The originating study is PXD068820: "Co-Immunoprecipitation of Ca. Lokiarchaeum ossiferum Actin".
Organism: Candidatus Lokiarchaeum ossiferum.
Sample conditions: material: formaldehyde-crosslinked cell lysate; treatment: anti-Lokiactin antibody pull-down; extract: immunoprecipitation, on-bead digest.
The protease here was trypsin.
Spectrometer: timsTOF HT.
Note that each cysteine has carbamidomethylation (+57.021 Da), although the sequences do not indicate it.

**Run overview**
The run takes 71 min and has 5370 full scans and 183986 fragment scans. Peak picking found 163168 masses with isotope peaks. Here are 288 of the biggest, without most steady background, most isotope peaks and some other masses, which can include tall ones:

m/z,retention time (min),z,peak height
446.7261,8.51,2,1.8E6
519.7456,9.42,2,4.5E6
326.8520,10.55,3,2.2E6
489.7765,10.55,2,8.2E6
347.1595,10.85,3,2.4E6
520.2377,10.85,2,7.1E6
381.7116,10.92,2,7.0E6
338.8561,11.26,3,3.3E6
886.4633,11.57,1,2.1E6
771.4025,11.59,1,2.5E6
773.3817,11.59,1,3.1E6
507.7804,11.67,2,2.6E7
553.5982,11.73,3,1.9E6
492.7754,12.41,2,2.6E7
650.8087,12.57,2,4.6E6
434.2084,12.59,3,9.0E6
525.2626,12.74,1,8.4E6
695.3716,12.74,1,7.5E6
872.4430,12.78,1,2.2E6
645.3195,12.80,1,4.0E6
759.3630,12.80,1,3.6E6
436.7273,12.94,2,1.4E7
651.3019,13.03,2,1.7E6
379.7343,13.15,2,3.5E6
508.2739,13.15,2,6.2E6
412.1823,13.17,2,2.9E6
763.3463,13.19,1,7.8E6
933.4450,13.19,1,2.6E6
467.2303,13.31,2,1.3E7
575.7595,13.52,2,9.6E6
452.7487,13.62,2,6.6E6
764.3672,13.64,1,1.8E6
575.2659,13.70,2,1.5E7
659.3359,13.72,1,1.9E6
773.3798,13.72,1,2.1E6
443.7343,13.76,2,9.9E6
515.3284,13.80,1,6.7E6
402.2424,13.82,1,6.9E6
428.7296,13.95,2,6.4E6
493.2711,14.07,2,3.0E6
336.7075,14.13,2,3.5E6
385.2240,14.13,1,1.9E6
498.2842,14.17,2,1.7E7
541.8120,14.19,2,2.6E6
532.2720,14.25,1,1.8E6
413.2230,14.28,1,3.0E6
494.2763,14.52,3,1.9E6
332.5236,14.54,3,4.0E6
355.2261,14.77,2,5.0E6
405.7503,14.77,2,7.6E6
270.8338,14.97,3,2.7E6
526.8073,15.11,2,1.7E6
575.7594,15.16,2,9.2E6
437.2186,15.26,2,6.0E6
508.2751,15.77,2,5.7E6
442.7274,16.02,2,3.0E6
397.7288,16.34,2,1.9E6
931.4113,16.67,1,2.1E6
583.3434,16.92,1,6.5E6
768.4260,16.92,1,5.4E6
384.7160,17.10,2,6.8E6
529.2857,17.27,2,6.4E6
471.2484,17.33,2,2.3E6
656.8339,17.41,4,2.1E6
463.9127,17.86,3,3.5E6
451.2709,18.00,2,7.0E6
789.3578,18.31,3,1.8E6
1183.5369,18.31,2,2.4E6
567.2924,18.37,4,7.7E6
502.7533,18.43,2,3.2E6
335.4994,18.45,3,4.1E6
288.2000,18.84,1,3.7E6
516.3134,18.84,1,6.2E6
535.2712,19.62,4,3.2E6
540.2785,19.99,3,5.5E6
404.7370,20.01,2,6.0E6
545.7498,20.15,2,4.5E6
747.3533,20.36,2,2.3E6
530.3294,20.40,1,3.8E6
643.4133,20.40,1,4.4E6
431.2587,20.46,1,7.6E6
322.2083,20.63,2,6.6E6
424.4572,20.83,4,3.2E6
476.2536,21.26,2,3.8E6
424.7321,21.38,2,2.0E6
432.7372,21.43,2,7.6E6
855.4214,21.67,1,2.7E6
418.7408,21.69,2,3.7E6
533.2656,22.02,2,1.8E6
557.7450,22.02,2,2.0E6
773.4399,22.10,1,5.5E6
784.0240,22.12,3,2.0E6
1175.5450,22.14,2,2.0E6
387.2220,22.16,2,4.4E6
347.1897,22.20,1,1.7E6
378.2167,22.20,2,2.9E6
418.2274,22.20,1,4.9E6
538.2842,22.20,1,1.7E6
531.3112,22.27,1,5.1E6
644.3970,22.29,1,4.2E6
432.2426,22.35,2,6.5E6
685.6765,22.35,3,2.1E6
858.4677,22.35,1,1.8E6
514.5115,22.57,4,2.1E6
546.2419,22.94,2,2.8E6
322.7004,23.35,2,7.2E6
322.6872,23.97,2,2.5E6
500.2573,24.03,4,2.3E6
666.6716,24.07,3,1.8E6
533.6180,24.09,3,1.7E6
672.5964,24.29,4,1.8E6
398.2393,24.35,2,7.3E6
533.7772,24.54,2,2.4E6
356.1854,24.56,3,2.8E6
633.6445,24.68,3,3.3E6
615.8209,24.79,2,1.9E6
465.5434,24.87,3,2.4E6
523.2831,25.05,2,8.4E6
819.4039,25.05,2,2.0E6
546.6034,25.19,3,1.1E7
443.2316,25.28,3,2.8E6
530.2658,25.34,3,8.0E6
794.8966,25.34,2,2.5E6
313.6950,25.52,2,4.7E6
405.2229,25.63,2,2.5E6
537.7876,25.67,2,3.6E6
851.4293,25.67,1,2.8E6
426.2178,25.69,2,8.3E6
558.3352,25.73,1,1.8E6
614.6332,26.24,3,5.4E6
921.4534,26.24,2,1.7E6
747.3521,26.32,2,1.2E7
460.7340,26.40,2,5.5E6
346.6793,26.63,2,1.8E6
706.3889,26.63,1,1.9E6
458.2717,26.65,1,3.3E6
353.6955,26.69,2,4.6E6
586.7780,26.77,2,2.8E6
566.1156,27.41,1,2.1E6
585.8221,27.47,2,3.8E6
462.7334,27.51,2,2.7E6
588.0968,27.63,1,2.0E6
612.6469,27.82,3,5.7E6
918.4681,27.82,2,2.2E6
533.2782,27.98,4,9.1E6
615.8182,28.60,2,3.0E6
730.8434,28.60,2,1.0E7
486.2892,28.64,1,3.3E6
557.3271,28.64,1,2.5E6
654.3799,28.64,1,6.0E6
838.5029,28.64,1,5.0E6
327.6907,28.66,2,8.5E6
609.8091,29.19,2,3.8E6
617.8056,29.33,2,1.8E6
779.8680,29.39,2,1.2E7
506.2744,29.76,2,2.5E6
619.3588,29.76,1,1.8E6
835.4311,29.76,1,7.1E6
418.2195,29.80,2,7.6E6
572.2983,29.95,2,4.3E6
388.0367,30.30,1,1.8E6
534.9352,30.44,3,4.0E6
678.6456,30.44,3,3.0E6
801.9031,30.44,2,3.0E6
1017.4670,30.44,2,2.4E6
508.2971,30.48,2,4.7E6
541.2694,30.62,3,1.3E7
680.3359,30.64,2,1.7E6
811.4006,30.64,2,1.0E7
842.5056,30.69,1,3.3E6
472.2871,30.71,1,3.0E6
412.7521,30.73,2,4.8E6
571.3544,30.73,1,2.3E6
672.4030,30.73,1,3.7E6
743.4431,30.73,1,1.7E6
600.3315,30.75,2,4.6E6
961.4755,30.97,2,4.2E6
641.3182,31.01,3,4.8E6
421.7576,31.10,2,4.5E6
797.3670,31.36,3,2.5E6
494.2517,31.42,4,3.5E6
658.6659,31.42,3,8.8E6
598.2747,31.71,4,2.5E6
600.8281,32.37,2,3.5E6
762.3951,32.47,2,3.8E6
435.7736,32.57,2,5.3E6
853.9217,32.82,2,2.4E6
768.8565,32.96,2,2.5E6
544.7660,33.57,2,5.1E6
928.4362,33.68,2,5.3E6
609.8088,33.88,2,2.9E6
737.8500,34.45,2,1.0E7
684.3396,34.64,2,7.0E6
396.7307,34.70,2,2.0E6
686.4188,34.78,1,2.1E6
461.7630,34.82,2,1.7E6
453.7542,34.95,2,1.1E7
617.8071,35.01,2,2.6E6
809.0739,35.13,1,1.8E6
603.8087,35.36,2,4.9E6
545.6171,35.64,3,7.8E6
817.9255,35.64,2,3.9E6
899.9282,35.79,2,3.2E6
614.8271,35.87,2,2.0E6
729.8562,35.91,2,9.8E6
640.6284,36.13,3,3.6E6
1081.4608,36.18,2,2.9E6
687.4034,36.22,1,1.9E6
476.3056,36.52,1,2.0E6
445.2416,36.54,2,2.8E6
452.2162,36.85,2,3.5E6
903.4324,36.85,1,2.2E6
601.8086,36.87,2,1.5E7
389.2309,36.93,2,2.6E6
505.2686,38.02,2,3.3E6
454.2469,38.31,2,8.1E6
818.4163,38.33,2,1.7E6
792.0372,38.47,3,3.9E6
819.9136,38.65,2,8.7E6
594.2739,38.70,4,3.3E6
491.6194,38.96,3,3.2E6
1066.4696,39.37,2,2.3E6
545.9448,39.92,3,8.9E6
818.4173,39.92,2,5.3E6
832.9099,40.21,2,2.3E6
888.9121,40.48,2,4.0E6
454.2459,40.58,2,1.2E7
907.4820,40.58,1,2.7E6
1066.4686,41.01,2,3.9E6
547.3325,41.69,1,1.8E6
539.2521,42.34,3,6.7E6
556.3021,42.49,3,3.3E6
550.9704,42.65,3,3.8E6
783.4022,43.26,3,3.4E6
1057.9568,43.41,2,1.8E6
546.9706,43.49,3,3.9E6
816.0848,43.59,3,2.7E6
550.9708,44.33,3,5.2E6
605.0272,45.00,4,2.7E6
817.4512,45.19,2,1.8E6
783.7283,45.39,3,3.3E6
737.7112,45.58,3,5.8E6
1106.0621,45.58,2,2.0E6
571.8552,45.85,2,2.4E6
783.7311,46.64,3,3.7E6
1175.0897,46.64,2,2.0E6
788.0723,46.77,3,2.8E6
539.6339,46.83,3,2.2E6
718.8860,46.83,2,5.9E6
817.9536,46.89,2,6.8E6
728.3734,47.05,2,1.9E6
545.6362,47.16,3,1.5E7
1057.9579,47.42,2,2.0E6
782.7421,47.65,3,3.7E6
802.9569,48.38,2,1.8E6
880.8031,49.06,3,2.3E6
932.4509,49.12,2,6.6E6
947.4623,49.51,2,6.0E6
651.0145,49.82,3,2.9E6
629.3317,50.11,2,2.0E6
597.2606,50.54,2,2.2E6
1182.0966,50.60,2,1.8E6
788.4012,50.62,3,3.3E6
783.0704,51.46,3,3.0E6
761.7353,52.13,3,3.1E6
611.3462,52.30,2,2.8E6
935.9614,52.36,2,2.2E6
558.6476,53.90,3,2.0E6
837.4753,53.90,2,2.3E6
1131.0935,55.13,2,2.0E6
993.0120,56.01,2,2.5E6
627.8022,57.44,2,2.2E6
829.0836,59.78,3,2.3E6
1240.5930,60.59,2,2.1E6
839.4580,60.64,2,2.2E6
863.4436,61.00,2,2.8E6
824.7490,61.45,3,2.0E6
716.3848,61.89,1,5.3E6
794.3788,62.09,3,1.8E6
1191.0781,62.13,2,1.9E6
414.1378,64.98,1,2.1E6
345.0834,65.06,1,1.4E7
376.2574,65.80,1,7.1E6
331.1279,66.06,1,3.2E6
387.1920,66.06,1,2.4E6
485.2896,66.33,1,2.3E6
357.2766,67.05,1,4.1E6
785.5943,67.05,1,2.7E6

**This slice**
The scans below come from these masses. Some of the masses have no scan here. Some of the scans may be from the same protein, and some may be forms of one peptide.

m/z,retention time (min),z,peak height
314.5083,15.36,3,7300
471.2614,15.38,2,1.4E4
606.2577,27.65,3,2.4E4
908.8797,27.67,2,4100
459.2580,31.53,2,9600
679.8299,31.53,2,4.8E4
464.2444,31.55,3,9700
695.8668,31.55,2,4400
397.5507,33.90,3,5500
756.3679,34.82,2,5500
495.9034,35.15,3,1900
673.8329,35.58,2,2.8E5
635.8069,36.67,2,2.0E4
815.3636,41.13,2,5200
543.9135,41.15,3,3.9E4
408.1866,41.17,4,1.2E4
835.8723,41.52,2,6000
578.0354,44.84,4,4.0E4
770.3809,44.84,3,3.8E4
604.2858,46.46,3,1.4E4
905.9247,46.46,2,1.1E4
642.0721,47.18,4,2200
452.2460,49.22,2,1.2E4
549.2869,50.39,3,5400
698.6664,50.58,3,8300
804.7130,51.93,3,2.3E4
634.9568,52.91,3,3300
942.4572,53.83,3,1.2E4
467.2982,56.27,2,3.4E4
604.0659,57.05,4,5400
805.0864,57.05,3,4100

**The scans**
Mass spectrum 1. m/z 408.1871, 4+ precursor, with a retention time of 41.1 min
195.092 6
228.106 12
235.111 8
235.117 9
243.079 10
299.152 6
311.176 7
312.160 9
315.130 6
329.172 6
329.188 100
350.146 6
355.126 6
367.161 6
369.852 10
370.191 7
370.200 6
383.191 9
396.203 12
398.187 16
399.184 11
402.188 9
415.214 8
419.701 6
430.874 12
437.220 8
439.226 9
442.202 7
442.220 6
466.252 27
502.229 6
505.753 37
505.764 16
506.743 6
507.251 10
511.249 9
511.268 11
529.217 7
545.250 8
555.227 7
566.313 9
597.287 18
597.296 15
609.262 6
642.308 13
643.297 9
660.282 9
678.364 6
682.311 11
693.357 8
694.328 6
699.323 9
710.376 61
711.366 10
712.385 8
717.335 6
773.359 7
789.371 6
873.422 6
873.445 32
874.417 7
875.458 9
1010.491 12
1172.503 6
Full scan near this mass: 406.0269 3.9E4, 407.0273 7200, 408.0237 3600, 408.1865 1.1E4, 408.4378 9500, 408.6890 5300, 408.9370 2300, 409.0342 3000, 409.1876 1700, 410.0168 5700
Peptide matches:
- EMFDPHYIMHPGR, firm, 99%
Protein: FAD-binding PCMH-type domain-containing protein (NEF87_004856, A0ABY6I174)
Assignments:
235.12: internal-PH
243.08: b2-H2O
299.15: y5++
329.19: y3
350.15: internal-DPH
369.85: y9+++
437.22: y7++
466.25: y4
505.75: y8++
511.27: internal-PHYI
545.25: internal-HYIM
597.30: y5
642.31: internal-PHYIM
693.36: y6-NH3
710.38: y6
873.45: y7
1010.49: y8

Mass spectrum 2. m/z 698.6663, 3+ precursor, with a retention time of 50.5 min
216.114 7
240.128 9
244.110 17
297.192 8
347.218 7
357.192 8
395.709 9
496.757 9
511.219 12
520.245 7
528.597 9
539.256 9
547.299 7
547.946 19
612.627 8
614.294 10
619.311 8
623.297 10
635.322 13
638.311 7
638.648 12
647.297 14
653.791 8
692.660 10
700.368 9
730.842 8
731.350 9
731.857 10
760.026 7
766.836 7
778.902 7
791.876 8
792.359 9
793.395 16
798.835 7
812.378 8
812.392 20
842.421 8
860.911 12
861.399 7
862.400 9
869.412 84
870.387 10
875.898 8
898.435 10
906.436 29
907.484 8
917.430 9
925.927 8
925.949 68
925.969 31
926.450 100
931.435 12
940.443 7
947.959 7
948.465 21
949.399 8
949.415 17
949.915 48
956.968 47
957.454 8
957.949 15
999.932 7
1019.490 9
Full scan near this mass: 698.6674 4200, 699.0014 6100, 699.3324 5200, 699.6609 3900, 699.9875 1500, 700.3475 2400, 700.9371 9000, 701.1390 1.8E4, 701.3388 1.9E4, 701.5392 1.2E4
Peptide matches:
- GWINYRPDPYIHAPMTY, firm, 99%
Protein: FAD-binding PCMH-type domain-containing protein (NEF87_004856, A0ABY6I174)
Assignments:
216.11: a2
244.11: b2
357.19: b3
395.71: b6++
511.22: y4
547.30: internal-INYR
623.30: b10-NH3++
692.66: prec-H2O+++
730.84: y12++
812.38: y13++
869.41: y14++
906.44: b15++
917.43: y15-NH3++
925.95: y15++
926.45: y15++ M+1
947.96: b16-H2O++
948.47: b16-NH3++
956.97: b16++

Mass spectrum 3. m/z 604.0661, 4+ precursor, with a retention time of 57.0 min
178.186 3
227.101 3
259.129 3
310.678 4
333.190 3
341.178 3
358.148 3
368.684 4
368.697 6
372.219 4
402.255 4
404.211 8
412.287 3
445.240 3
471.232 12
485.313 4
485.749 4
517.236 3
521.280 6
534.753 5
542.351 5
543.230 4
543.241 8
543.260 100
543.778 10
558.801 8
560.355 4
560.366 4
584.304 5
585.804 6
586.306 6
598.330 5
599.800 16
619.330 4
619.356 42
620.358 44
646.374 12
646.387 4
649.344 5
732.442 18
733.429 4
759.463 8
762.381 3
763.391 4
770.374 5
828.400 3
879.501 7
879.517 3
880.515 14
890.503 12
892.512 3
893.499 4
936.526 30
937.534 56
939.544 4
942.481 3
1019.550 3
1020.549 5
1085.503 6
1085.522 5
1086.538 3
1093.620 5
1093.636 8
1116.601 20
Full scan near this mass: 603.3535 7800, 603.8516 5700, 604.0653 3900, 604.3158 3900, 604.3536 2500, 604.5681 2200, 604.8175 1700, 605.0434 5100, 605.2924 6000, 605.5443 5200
Peptide matches:
- RLGGHTGGAYDIVPEMLIADSLK, good, 90%
Protein: 1-deoxy-D-xylulose-5-phosphate synthase (NEF87_004248, A0ABY6HWR4)
Assignments:
368.70: b8++
404.21: b9++
485.75: b10++
534.75: b11-NH3++
543.26: b11++
558.80: y10++
599.80: b12++
646.37: y6
649.34: b13++
759.46: y7
762.38: b15++
890.50: y8
1019.55: y9
1085.50: b11
1116.60: y10

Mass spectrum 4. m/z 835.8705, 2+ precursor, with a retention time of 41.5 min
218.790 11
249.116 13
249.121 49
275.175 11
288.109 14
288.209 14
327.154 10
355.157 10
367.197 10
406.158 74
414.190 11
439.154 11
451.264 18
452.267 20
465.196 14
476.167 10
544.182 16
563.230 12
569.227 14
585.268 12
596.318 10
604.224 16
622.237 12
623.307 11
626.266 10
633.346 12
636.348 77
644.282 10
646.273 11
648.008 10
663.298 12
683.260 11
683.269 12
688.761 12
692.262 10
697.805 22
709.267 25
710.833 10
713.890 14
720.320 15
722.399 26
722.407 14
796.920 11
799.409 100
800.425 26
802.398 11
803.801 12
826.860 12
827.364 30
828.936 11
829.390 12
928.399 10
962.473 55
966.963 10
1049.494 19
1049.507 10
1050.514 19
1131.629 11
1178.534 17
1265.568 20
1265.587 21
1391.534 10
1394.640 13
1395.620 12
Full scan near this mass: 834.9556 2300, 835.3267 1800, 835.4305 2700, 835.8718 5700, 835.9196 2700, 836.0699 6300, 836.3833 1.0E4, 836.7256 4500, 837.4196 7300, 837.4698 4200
Peptide matches:
- FEESESYYNAYLR, firm, 99%
Protein: ArnR1-like winged helix-turn-helix domain-containing protein (NEF87_001435, A0ABY6HNQ6)
Assignments:
249.12: a2
406.16: b3
451.26: y3
604.22: b5-H2O
622.24: b5
636.35: y5
697.81: y11++
709.27: b6
799.41: y6
826.86: prec-H2O++
827.36: prec-NH3++
962.47: y7
1049.51: y8
1178.53: y9
1265.59: y10
1394.64: y11

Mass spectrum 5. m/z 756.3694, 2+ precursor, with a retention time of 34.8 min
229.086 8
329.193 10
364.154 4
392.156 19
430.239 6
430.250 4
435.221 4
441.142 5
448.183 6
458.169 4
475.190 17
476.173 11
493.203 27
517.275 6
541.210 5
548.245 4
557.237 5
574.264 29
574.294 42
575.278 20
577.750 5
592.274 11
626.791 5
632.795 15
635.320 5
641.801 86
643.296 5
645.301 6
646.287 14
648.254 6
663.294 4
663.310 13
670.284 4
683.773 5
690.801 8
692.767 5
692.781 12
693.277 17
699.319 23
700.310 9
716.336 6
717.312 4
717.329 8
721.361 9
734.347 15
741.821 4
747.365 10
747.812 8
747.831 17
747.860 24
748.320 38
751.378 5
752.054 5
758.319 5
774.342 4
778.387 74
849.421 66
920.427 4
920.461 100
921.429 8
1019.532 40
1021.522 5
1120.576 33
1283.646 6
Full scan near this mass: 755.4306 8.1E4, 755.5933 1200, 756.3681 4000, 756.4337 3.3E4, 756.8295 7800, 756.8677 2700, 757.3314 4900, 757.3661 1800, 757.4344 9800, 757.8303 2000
Peptide matches:
- NNYTVAAGFGSTPGR, firm, 99%
Protein: 1-deoxy-D-xylulose-5-phosphate synthase (NEF87_004248, A0ABY6HWR4)
Assignments:
329.19: y3
392.16: b3
430.24: y4
435.22: internal-YTVA
475.19: b4-H2O
476.17: b4-NH3
493.20: b4
517.28: y5
574.26: b5-H2O
574.29: y6
592.27: b5
635.32: a6
645.30: b6-H2O
646.29: b6-NH3
663.31: b6
716.34: b7-H2O
717.31: b7-NH3
721.36: y7
734.35: b7
747.37: prec-H2O++
747.86: prec-NH3++
774.34: b8-NH3
778.39: y8
849.42: y9
920.43: b9-H2O
920.46: y10
1019.53: y11
1120.58: y12
1283.65: y13

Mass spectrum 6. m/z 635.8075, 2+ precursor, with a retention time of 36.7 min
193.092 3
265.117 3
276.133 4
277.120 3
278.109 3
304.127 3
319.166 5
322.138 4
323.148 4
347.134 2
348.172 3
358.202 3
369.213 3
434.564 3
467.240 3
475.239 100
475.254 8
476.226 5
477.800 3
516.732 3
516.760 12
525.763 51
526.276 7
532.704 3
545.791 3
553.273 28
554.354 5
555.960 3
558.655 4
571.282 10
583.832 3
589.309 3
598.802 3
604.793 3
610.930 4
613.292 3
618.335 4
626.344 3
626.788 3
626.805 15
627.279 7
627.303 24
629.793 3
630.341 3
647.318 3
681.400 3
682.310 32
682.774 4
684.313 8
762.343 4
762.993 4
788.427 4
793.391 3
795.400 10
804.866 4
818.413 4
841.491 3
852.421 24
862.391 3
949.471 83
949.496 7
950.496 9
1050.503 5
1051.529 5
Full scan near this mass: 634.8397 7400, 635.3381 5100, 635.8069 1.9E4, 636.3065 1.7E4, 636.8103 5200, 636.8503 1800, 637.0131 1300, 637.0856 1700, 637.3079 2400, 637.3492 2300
Peptide matches:
- GYTPGIEFSSGR, firm, 99%
Protein: 1-deoxy-D-xylulose-5-phosphate synthase (NEF87_004248, A0ABY6HWR4)
Assignments:
265.12: internal-YT
277.12: internal-EF
304.13: b3-H2O
319.17: y3
322.14: b3
369.21: internal-TPGI
475.24: y9++
516.76: y10-H2O++
525.76: y10++
553.27: y5
571.28: b6-H2O
626.81: prec-H2O++
682.31: y6
795.40: y7
852.42: y8
949.47: y9
1050.50: y10

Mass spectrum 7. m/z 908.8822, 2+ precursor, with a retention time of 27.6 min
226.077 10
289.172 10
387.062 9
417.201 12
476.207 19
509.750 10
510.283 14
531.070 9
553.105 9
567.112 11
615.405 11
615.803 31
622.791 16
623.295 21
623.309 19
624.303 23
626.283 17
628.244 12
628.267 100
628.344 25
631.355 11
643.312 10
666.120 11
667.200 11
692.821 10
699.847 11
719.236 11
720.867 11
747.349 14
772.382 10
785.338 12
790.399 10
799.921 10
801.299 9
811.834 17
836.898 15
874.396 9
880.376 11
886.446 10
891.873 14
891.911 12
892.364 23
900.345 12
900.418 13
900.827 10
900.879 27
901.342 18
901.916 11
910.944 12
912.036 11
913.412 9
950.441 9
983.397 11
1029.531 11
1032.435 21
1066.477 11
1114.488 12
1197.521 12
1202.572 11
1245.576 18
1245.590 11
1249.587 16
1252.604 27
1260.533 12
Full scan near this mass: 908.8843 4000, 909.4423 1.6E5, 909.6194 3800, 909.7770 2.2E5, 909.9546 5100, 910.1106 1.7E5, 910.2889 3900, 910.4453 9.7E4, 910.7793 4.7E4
Peptide matches:
- GHGMSSEVCEDPENIR, good, 90%
Protein: 1-deoxy-D-xylulose-5-phosphate synthase (NEF87_004248, A0ABY6HWR4)
Assignments:
628.34: y5
785.34: b8
811.83: y14++
880.38: y15++
1032.44: y8
1114.49: y9-NH3
1260.53: y10

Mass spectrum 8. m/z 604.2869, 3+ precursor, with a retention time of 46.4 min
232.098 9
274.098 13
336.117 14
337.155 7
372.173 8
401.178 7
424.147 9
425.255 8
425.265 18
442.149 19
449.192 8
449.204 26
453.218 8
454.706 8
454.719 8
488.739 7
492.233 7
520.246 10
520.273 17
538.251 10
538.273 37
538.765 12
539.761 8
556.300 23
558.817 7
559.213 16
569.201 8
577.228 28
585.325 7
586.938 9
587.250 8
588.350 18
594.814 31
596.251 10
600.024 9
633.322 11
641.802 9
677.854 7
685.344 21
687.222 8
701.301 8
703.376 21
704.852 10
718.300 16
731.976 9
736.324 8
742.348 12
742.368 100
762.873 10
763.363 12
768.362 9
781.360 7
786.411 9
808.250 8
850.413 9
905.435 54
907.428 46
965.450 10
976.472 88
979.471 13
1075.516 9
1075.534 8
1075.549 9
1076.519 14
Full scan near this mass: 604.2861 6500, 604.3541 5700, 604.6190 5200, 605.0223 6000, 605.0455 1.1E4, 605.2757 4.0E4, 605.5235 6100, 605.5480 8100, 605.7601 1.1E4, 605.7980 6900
Peptide matches:
- EGTDGYIVAYGEMLHR, firm, 99%
Protein: 1-deoxy-D-xylulose-5-phosphate synthase (NEF87_004248, A0ABY6HWR4)
Assignments:
336.12: internal-DGY
425.27: y3
442.15: b5-H2O
449.20: internal-DGYI
453.22: y7++
488.74: y8++
538.27: y9++
556.30: y4
594.81: y10++
685.34: y5
704.85: y12++
718.30: b7-H2O
736.32: b7
742.37: y6
905.44: y7
976.47: y8
1075.53: y9

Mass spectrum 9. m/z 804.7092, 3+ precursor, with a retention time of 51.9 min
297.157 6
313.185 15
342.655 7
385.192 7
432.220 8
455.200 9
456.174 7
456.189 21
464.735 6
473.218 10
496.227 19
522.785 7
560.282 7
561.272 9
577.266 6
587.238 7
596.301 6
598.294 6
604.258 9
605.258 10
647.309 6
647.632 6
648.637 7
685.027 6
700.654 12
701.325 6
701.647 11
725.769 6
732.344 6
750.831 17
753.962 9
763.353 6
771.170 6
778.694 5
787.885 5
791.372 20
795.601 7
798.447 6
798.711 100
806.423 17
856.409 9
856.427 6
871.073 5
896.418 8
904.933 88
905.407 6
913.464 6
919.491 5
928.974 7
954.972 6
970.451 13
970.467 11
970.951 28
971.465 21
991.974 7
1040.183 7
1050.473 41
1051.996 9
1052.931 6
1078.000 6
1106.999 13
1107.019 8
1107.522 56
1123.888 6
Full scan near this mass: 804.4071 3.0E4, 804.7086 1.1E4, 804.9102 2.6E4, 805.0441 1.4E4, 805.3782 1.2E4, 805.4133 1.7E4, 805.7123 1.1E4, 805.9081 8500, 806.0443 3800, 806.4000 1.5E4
Peptide matches:
- QAICMPIVCFDSAKPEDFQR, good, 90%
Protein: FAD-binding PCMH-type domain-containing protein (NEF87_004856, A0ABY6I174)
Assignments:
313.19: b3
456.19: b4-NH3
473.22: b4
587.24: b5-NH3
604.26: b5
700.65: y17+++
732.34: internal-PIVCFD
791.37: y6
798.71: prec-H2O+++
856.41: y14++
896.42: y15-NH3++
904.93: y15++
913.46: b8
970.45: y16++
970.95: y16++ M+1
1050.47: y17++
1107.02: y18++

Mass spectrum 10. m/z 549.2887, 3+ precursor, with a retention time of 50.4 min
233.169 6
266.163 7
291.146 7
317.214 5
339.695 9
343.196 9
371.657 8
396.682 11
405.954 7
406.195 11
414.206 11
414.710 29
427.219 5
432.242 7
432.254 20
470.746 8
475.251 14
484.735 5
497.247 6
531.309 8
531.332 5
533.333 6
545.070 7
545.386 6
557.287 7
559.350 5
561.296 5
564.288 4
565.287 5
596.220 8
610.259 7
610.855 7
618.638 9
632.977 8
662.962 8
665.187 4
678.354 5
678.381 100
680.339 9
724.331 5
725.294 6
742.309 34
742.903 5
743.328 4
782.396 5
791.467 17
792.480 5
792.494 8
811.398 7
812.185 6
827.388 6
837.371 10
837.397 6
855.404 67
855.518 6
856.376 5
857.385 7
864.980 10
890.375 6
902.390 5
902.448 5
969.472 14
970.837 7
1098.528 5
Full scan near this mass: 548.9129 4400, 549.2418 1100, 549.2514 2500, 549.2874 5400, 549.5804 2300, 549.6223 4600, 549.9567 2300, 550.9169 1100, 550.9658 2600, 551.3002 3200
Peptide matches:
- YQHPTDILFVDIGK, good, 90%
Protein: Uncharacterized protein (NEF87_002143, A0ABY6HR91)
Assignments:
266.16: y5++
317.21: y3
339.70: y6++
371.66: b6++
427.22: internal-PTDI
432.24: y4
475.25: internal-LFVD
531.31: y5
610.26: b5-NH3
678.38: y6
725.29: b6-NH3
742.31: b6
791.47: y7
837.40: b7-H2O
855.40: b7
1098.53: b9-NH3

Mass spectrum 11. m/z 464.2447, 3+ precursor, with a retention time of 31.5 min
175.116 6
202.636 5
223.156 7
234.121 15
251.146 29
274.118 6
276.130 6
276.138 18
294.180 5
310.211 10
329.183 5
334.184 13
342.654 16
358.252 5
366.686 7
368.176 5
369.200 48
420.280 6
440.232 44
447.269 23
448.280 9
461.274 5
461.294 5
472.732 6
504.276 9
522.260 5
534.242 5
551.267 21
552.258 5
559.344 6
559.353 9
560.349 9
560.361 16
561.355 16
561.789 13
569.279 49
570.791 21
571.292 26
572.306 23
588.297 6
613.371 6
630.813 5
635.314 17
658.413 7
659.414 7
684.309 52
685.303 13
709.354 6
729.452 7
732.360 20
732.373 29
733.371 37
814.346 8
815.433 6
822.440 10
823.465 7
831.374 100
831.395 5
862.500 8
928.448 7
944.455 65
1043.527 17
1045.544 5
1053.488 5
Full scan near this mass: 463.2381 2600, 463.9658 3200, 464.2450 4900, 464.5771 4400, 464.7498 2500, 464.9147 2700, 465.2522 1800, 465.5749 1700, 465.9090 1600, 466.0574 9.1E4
Peptide matches:
- IHPVIFDEAGHR, firm, 99%
Protein: 1-deoxy-D-xylulose-5-phosphate synthase (NEF87_004248, A0ABY6HWR4)
Assignments:
175.12: y1
223.16: a2
251.15: b2
276.14: y5-H2O++
310.21: internal-PVI
334.18: internal-HPV
342.65: y6++
369.20: y3
440.23: y4
447.27: b4
472.73: y8++
522.26: y9++
551.27: y5-H2O
552.26: y5-NH3
560.36: b5
561.79: y10-H2O++
569.28: y5
570.79: y10++
571.29: y10++ M+1
572.31: internal-PVIFD
630.81: y11-NH3++
684.31: y6
814.35: y7-NH3
822.44: b7
831.37: y7
944.46: y8
1043.53: y9

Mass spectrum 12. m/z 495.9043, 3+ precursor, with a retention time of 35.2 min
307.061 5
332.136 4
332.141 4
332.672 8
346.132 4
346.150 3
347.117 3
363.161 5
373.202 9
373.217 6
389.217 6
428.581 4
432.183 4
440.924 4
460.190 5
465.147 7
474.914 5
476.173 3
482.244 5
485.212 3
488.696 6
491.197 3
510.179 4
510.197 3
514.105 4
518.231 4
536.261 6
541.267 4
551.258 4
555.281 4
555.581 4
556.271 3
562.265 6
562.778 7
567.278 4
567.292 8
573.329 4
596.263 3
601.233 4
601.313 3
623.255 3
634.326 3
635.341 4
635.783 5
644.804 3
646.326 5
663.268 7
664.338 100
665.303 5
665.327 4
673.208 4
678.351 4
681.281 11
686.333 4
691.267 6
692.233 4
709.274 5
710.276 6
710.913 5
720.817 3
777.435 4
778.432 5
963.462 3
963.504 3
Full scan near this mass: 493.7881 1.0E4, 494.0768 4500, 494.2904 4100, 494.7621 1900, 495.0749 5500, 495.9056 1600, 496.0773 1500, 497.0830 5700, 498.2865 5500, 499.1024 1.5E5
Peptide matches:
- QAYCWLPGHPEK, firm, 99%
Protein: 1-deoxy-D-xylulose-5-phosphate synthase (NEF87_004248, A0ABY6HWR4)
Assignments:
332.67: y6++
347.12: internal-CW
363.16: b3
373.20: y3
389.22: y7++
510.18: internal-YCW
518.23: internal-PGHPE
562.27: y9++
567.29: y5
646.33: y6-H2O
664.34: y6
681.28: a5
691.27: b5-H2O
709.27: b5
777.44: y7
963.50: y8

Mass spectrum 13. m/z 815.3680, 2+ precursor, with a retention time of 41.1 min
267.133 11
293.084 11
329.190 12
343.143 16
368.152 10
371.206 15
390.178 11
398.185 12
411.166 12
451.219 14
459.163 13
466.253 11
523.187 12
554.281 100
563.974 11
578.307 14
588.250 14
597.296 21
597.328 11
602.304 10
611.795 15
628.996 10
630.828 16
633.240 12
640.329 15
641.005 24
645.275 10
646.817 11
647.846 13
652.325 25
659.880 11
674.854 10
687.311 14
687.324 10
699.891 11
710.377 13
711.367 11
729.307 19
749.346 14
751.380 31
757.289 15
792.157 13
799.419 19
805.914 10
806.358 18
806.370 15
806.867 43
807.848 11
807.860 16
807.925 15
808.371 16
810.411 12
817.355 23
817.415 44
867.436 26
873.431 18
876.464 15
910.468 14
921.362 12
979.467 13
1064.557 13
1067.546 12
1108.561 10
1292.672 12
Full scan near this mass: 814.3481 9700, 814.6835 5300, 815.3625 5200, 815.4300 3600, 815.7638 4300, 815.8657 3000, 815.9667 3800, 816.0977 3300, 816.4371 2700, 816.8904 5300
Same neutral mass as scan 1, at another charge and at about the same time. Recurring here: that scan's y3, y4, y5, y6 and y7.
Peptide matches:
- EMFDPHYIMHPGR, firm, 99%
Protein: FAD-binding PCMH-type domain-containing protein (NEF87_004856, A0ABY6I174)
Assignments:
329.19: y3
398.19: internal-PHY
466.25: y4
523.19: b4
554.28: y9++
597.30: y5
611.80: y10++
710.38: y6
729.31: a6
757.29: b6
806.36: prec-H2O++
806.87: prec-NH3++
873.43: y7

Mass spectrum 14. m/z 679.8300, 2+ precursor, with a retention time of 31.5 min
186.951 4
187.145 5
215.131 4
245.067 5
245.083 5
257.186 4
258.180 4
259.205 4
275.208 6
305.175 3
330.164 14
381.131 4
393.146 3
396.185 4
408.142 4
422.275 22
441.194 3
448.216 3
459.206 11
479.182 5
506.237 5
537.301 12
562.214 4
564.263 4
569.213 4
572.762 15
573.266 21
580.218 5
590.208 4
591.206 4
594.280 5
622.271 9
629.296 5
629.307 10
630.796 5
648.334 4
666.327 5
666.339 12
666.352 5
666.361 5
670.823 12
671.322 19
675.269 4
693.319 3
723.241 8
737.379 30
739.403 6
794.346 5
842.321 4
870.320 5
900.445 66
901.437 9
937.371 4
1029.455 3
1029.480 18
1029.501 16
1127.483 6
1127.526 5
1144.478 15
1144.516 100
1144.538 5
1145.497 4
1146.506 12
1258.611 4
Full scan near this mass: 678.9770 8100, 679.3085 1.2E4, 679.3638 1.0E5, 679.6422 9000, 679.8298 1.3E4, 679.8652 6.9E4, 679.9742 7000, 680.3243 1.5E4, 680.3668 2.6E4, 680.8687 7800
Peptide matches:
- TIDEYAEDFKK, firm, 99%
Protein: FAD-binding PCMH-type domain-containing protein (NEF87_004856, A0ABY6I174)
Assignments:
187.15: a2
258.18: y2-NH3
275.21: y2
330.16: b3
408.14: internal-DEY
422.28: y3
441.19: b4-H2O
459.21: b4
506.24: y8-H2O++
537.30: y4
572.76: y9++
573.27: y9++ M+1
622.27: b5
629.31: y10++
648.33: y5-H2O
666.34: y5
670.82: prec-H2O++
671.32: prec-NH3++
693.32: b6
737.38: y6
900.45: y7
937.37: b8
1029.48: y8
1127.48: y9-NH3
1144.52: y9

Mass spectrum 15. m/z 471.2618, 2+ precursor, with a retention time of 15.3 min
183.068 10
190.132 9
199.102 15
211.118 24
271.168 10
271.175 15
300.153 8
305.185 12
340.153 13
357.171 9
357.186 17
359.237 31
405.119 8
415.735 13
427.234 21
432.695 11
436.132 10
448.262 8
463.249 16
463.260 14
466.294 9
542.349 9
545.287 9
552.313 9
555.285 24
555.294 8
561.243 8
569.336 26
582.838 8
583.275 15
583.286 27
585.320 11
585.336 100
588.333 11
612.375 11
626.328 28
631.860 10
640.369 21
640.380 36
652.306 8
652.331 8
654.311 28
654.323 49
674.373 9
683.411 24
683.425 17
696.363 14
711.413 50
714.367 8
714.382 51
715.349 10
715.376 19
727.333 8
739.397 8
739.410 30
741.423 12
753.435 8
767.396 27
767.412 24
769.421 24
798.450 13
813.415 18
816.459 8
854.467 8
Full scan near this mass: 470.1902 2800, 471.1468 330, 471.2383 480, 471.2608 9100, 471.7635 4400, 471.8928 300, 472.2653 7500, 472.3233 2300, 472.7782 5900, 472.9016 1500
Peptide matches:
- AREPEAIR, firm, 98%
Protein: FAD-binding PCMH-type domain-containing protein (NEF87_004856, A0ABY6I174)
Assignments:
211.12: b2-NH3
271.18: y2-NH3
357.19: b3
359.24: y3
427.23: y7-NH3++
555.29: a5
583.29: b5
585.34: y5
626.33: a6
654.32: b6
696.36: y6-H2O
714.38: y6
739.41: a7
767.41: b7

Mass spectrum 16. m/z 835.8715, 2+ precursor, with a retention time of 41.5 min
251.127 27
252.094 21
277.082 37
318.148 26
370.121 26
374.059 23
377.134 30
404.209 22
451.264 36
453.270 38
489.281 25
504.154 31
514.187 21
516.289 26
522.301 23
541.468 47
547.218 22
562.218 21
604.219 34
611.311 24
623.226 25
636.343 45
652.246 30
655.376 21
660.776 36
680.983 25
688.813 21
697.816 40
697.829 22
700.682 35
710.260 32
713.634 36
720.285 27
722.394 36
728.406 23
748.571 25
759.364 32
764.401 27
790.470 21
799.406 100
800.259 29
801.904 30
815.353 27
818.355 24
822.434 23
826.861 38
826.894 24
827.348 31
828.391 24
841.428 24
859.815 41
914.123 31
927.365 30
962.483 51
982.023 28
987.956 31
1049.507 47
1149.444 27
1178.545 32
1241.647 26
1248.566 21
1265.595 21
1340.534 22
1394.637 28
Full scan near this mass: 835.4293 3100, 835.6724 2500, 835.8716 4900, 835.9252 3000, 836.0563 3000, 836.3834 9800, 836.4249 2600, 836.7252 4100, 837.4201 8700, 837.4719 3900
Same precursor as scan 4 and at about the same time. Shared peaks include scan 4's y5, y6, y7, y8, y9, y10, y11 and y11++.
Peptide matches:
- FEESESYYNAYLR, firm, 99%
Protein: ArnR1-like winged helix-turn-helix domain-containing protein (NEF87_001435, A0ABY6HNQ6)
Assignments:
451.26: y3
522.30: y4
604.22: b5-H2O
636.34: y5
688.81: y11-H2O++
697.82: y11++
799.41: y6
826.86: prec-H2O++
827.35: prec-NH3++
962.48: y7
1049.51: y8
1149.44: b9
1178.55: y9
1248.57: y10-NH3
1265.60: y10
1394.64: y11

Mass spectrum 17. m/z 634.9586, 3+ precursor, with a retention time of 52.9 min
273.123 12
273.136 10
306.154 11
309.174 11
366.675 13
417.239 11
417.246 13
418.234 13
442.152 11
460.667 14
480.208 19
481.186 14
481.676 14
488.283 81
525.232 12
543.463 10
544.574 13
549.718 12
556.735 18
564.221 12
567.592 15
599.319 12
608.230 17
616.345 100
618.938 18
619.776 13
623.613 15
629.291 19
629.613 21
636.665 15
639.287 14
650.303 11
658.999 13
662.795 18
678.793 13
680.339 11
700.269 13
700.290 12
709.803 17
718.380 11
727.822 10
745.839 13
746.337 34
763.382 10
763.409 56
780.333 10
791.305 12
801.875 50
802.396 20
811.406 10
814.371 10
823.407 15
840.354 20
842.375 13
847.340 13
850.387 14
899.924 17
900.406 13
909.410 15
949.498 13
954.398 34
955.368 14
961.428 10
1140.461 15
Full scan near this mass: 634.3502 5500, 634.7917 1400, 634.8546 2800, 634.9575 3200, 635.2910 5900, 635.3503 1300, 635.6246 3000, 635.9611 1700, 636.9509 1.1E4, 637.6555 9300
Peptide matches:
- NWLAHDGCWFQAIER, firm, 99%
Protein: Cytosolic protein (NEF87_004081, A0ABY6HWP0)
Assignments:
273.14: a2
417.25: y3
488.28: y4
599.32: y5-NH3
616.35: y5
629.29: prec-NH3+++
709.80: y11++
763.41: y6
801.88: y13++
949.50: y7
954.40: b8
1140.46: b9

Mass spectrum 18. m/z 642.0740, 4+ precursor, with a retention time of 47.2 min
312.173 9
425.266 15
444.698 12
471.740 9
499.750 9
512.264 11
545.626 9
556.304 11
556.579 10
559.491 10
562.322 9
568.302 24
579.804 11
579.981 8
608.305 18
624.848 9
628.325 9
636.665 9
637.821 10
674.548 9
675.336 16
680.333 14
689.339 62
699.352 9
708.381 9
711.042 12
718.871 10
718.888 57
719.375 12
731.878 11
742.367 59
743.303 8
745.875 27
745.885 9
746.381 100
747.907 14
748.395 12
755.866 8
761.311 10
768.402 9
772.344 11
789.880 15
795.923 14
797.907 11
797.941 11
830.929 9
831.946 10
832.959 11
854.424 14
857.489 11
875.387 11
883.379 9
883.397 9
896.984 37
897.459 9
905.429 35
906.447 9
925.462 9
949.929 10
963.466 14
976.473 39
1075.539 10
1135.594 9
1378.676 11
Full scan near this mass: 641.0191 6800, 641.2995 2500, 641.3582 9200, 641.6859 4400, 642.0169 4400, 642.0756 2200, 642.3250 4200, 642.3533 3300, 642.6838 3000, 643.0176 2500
Against scan 8, the neutral mass is about 754.43 Da heavier. Shared peaks include scan 8's y3, y4, y6, y7, y8 and y9.
Peptide matches:
- KDELIREGTDGYIVAYGEMLHR, good, 90%
Protein: 1-deoxy-D-xylulose-5-phosphate synthase (NEF87_004248, A0ABY6HWR4)
Assignments:
312.17: y2
425.27: y3
444.70: y7-NH3++
556.30: y4
637.82: prec-NH3++++
680.33: b12-H2O++
689.34: b12++
742.37: y6
745.88: b13++
830.93: b15++
905.43: y7
976.47: y8
1075.54: y9

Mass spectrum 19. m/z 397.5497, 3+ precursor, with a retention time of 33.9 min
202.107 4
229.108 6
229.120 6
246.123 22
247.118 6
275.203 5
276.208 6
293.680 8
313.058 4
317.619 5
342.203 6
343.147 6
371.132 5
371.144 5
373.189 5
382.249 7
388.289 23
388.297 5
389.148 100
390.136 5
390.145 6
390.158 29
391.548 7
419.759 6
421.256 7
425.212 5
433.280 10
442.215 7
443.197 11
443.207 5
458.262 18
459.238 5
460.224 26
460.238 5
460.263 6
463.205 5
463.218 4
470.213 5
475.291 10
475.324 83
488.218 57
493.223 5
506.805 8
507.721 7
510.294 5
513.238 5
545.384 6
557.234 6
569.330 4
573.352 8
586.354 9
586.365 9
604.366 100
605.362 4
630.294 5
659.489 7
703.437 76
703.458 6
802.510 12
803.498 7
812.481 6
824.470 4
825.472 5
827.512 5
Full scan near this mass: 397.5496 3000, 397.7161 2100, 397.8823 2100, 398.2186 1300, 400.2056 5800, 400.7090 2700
Peptide matches:
- CLDVVESLKK, firm, 99%
Protein: 1-deoxy-D-xylulose-5-phosphate synthase (NEF87_004248, A0ABY6HWR4)
Assignments:
229.12: internal-LD
246.12: a2
275.20: y2
293.68: y5-H2O++
371.14: b3-H2O
388.29: y3
389.15: b3
391.55: prec-H2O+++
458.26: internal-ESLK
460.22: a4
470.21: b4-H2O
475.32: y4
488.22: b4
506.81: y9-H2O++
586.35: y5-H2O
604.37: y5
703.44: y6
802.51: y7

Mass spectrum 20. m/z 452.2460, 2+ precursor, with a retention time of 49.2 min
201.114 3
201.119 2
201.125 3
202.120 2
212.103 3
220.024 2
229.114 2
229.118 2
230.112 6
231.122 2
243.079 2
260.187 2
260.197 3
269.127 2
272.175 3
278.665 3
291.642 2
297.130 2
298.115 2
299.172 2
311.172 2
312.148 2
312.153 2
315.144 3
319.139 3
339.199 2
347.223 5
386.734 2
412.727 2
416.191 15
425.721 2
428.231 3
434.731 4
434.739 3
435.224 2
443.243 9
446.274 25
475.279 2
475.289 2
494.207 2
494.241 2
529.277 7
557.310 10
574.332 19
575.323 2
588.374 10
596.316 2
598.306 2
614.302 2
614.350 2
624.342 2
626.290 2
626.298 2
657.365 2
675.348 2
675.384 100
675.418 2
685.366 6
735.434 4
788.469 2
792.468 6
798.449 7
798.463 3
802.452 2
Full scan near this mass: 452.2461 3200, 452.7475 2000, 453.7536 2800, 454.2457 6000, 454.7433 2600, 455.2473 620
Peptide matches:
- DLTQWLK, firm, 99%
Protein: 1-deoxy-D-xylulose-5-phosphate synthase (NEF87_004248, A0ABY6HWR4)
Assignments:
201.13: a2
202.12: internal-TQ-CO
212.10: internal-TQ-H2O
229.12: b2
230.11: internal-TQ
260.20: y2
312.15: b3-H2O
315.14: internal-QW
416.19: internal-TQW
428.23: internal-QWL
443.24: prec-H2O++
446.27: y3
529.28: internal-LTQW
557.31: y4-NH3
574.33: y4
626.29: b5-H2O
657.37: y5-H2O
675.38: y5
788.47: y6

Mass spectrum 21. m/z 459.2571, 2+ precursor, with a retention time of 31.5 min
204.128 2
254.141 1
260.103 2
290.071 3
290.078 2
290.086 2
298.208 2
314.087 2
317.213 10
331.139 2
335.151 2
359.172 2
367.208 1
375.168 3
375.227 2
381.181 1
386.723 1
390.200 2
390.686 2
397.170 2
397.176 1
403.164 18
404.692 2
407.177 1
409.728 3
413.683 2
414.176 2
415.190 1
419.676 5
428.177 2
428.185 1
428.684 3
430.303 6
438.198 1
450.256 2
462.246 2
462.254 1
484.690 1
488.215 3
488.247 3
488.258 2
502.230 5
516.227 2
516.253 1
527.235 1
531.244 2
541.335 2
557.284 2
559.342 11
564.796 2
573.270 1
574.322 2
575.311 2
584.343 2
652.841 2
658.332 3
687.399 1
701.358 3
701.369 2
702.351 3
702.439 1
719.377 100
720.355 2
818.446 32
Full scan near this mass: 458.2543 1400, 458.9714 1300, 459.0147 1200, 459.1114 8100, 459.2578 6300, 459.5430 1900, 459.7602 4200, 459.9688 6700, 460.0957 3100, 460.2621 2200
Peptide matches:
- VVCEILGK, firm, 99%
Protein: 1-deoxy-D-xylulose-5-phosphate synthase (NEF87_004248, A0ABY6HWR4)
Assignments:
290.08: internal-CE
317.21: y3
359.17: b3
403.16: internal-CEI
409.73: y7++
430.30: y4
450.26: prec-H2O++
488.22: b4
502.23: internal-VCEI
541.34: y5-H2O
559.34: y5
701.37: y6-H2O
702.35: y6-NH3
719.38: y6
818.45: y7

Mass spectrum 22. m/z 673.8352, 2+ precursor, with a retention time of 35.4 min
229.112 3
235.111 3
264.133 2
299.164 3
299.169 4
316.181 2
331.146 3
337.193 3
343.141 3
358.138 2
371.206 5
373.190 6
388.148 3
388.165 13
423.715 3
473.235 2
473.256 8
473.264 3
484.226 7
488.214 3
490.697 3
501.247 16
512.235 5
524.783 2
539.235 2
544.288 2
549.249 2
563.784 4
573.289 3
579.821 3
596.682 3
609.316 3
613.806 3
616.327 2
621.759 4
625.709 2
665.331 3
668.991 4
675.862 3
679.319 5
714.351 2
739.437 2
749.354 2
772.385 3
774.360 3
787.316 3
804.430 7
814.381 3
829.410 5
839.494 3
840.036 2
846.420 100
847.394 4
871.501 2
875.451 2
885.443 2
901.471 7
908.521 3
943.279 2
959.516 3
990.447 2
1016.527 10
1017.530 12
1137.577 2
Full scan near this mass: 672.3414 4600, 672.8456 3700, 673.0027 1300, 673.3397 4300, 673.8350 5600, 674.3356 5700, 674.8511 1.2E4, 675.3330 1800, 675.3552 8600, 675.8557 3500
Peptide matches:
- MAQGIPGIEDTSK, good, 90%
Protein: 1-deoxy-D-xylulose-5-phosphate synthase (NEF87_004248, A0ABY6HWR4)
Assignments:
299.17: internal-QGI
331.15: b3
388.17: b4
423.72: y8++
473.26: a5
484.23: b5-NH3
501.25: b5
512.24: internal-PGIED
563.78: y11-H2O++
665.33: prec-NH3++
749.35: y7
829.41: y8-NH3
846.42: y8
959.52: y9
1016.53: y10
1017.53: y10 M+1

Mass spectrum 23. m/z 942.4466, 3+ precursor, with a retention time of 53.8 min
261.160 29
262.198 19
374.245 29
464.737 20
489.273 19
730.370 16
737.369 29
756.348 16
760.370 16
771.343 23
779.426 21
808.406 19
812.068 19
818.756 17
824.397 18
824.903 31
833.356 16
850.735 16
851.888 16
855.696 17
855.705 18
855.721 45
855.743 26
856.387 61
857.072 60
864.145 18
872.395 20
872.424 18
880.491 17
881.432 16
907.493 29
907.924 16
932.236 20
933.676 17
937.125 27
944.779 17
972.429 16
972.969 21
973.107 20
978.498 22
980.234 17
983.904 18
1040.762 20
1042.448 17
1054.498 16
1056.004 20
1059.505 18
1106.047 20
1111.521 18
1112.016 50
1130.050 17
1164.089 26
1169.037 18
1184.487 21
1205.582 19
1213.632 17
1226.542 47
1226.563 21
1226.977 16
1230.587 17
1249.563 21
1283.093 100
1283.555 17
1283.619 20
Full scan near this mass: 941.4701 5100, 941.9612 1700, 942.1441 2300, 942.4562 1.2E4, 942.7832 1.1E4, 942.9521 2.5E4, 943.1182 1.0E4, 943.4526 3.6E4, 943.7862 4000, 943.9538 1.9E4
Peptide matches:
- LFIDDNDMTIAGHPSNYLAGYNIDR, good, 90%
Protein: 1-deoxy-D-xylulose-5-phosphate synthase (NEF87_004248, A0ABY6HWR4)
Assignments:
261.16: b2
374.25: b3
489.27: b4
737.37: y6
760.37: y13++
808.41: y7
824.40: y15++
824.90: y15++ M+1
872.42: y16-NH3++
1054.50: y19++
1111.52: y20++
1169.04: y21++
1226.54: y22++
1249.56: b11
1283.09: y23++

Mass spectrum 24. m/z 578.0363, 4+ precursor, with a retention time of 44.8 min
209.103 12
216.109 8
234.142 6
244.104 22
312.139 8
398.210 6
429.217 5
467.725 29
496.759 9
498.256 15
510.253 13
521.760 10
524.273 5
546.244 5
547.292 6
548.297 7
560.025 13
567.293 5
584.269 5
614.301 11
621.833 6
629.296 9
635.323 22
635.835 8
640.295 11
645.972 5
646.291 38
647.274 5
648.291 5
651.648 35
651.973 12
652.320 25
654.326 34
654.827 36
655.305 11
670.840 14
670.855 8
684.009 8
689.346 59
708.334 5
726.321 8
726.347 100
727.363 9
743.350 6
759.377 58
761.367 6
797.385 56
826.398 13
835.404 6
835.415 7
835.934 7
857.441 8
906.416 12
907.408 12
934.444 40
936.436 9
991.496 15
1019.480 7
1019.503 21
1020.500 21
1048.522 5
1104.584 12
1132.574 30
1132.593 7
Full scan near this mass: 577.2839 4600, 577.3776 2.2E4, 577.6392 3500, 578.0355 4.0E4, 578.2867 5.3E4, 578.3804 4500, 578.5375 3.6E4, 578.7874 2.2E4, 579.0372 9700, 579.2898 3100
Peptide matches:
- GWINYRPDPYIHAPMTYSK, firm, 99%
Protein: FAD-binding PCMH-type domain-containing protein (NEF87_004856, A0ABY6I174)
Assignments:
209.10: internal-HA
234.14: y2
467.73: y8++
498.26: y4
524.27: y9++
629.30: y5
651.65: y16+++
654.33: y11++
654.83: y11++ M+1
689.35: y17+++
708.33: y6-H2O
726.35: y6
797.39: y7
934.44: y8

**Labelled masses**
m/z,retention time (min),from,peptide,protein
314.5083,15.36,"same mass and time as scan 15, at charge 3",AREPEAIR,FAD-binding PCMH-type domain-containing protein (A0ABY6I174)
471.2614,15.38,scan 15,AREPEAIR,FAD-binding PCMH-type domain-containing protein (A0ABY6I174)
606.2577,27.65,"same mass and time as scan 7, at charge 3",GHGMSSEVCEDPENIR,1-deoxy-D-xylulose-5-phosphate synthase (A0ABY6HWR4)
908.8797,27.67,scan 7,GHGMSSEVCEDPENIR,1-deoxy-D-xylulose-5-phosphate synthase (A0ABY6HWR4)
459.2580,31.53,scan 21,VVCEILGK,1-deoxy-D-xylulose-5-phosphate synthase (A0ABY6HWR4)
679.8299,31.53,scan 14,TIDEYAEDFKK,FAD-binding PCMH-type domain-containing protein (A0ABY6I174)
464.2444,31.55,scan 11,IHPVIFDEAGHR,1-deoxy-D-xylulose-5-phosphate synthase (A0ABY6HWR4)
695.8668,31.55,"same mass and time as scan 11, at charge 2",IHPVIFDEAGHR,1-deoxy-D-xylulose-5-phosphate synthase (A0ABY6HWR4)
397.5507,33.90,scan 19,CLDVVESLKK,1-deoxy-D-xylulose-5-phosphate synthase (A0ABY6HWR4)
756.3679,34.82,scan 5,NNYTVAAGFGSTPGR,1-deoxy-D-xylulose-5-phosphate synthase (A0ABY6HWR4)
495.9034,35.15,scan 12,QAYCWLPGHPEK,1-deoxy-D-xylulose-5-phosphate synthase (A0ABY6HWR4)
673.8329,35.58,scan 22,MAQGIPGIEDTSK,1-deoxy-D-xylulose-5-phosphate synthase (A0ABY6HWR4)
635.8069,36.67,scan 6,GYTPGIEFSSGR,1-deoxy-D-xylulose-5-phosphate synthase (A0ABY6HWR4)
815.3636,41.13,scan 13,EMFDPHYIMHPGR,FAD-binding PCMH-type domain-containing protein (A0ABY6I174)
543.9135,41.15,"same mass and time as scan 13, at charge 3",EMFDPHYIMHPGR,FAD-binding PCMH-type domain-containing protein (A0ABY6I174)
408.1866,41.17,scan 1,EMFDPHYIMHPGR,FAD-binding PCMH-type domain-containing protein (A0ABY6I174)
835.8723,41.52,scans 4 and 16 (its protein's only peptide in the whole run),FEESESYYNAYLR,ArnR1-like winged helix-turn-helix domain-containing protein (A0ABY6HNQ6) (rests on one peptide)
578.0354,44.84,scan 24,GWINYRPDPYIHAPMTYSK,FAD-binding PCMH-type domain-containing protein (A0ABY6I174)
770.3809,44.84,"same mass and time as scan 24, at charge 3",GWINYRPDPYIHAPMTYSK,FAD-binding PCMH-type domain-containing protein (A0ABY6I174)
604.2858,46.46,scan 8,EGTDGYIVAYGEMLHR,1-deoxy-D-xylulose-5-phosphate synthase (A0ABY6HWR4)
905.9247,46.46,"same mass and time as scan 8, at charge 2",EGTDGYIVAYGEMLHR,1-deoxy-D-xylulose-5-phosphate synthase (A0ABY6HWR4)
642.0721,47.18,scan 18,KDELIREGTDGYIVAYGEMLHR,1-deoxy-D-xylulose-5-phosphate synthase (A0ABY6HWR4)
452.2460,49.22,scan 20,DLTQWLK,1-deoxy-D-xylulose-5-phosphate synthase (A0ABY6HWR4)
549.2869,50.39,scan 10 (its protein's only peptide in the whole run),YQHPTDILFVDIGK,Uncharacterized protein (A0ABY6HR91) (rests on one peptide)
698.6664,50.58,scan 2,GWINYRPDPYIHAPMTY,FAD-binding PCMH-type domain-containing protein (A0ABY6I174)
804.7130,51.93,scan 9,QAICMPIVCFDSAKPEDFQR,FAD-binding PCMH-type domain-containing protein (A0ABY6I174)
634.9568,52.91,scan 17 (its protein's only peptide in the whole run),NWLAHDGCWFQAIER,Cytosolic protein (A0ABY6HWP0) (rests on one peptide)
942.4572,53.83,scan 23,LFIDDNDMTIAGHPSNYLAGYNIDR,1-deoxy-D-xylulose-5-phosphate synthase (A0ABY6HWR4)
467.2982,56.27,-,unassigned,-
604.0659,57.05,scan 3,RLGGHTGGAYDIVPEMLIADSLK,1-deoxy-D-xylulose-5-phosphate synthase (A0ABY6HWR4)
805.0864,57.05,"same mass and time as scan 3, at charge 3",RLGGHTGGAYDIVPEMLIADSLK,1-deoxy-D-xylulose-5-phosphate synthase (A0ABY6HWR4)

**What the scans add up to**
- Scans 1, 2, 9, 13, 14, 15 and 24: 6 peptides of FAD-binding PCMH-type domain-containing protein (NEF87_004856, A0ABY6I174). These scans cover residues 321-331, 334-341, 413-432, 448-466 and 479-491 of its 495 residues.
- Scans 3, 5, 6, 7, 8, 11, 12, 18, 19, 20, 21, 22 and 23: 13 peptides of 1-deoxy-D-xylulose-5-phosphate synthase (NEF87_004248, A0ABY6HWR4). These scans cover residues 56-78, 84-95, 119-142, 192-216, 220-235, 259-271, 326-333, 376-390, 512-543 and 647-653 of its 655 residues.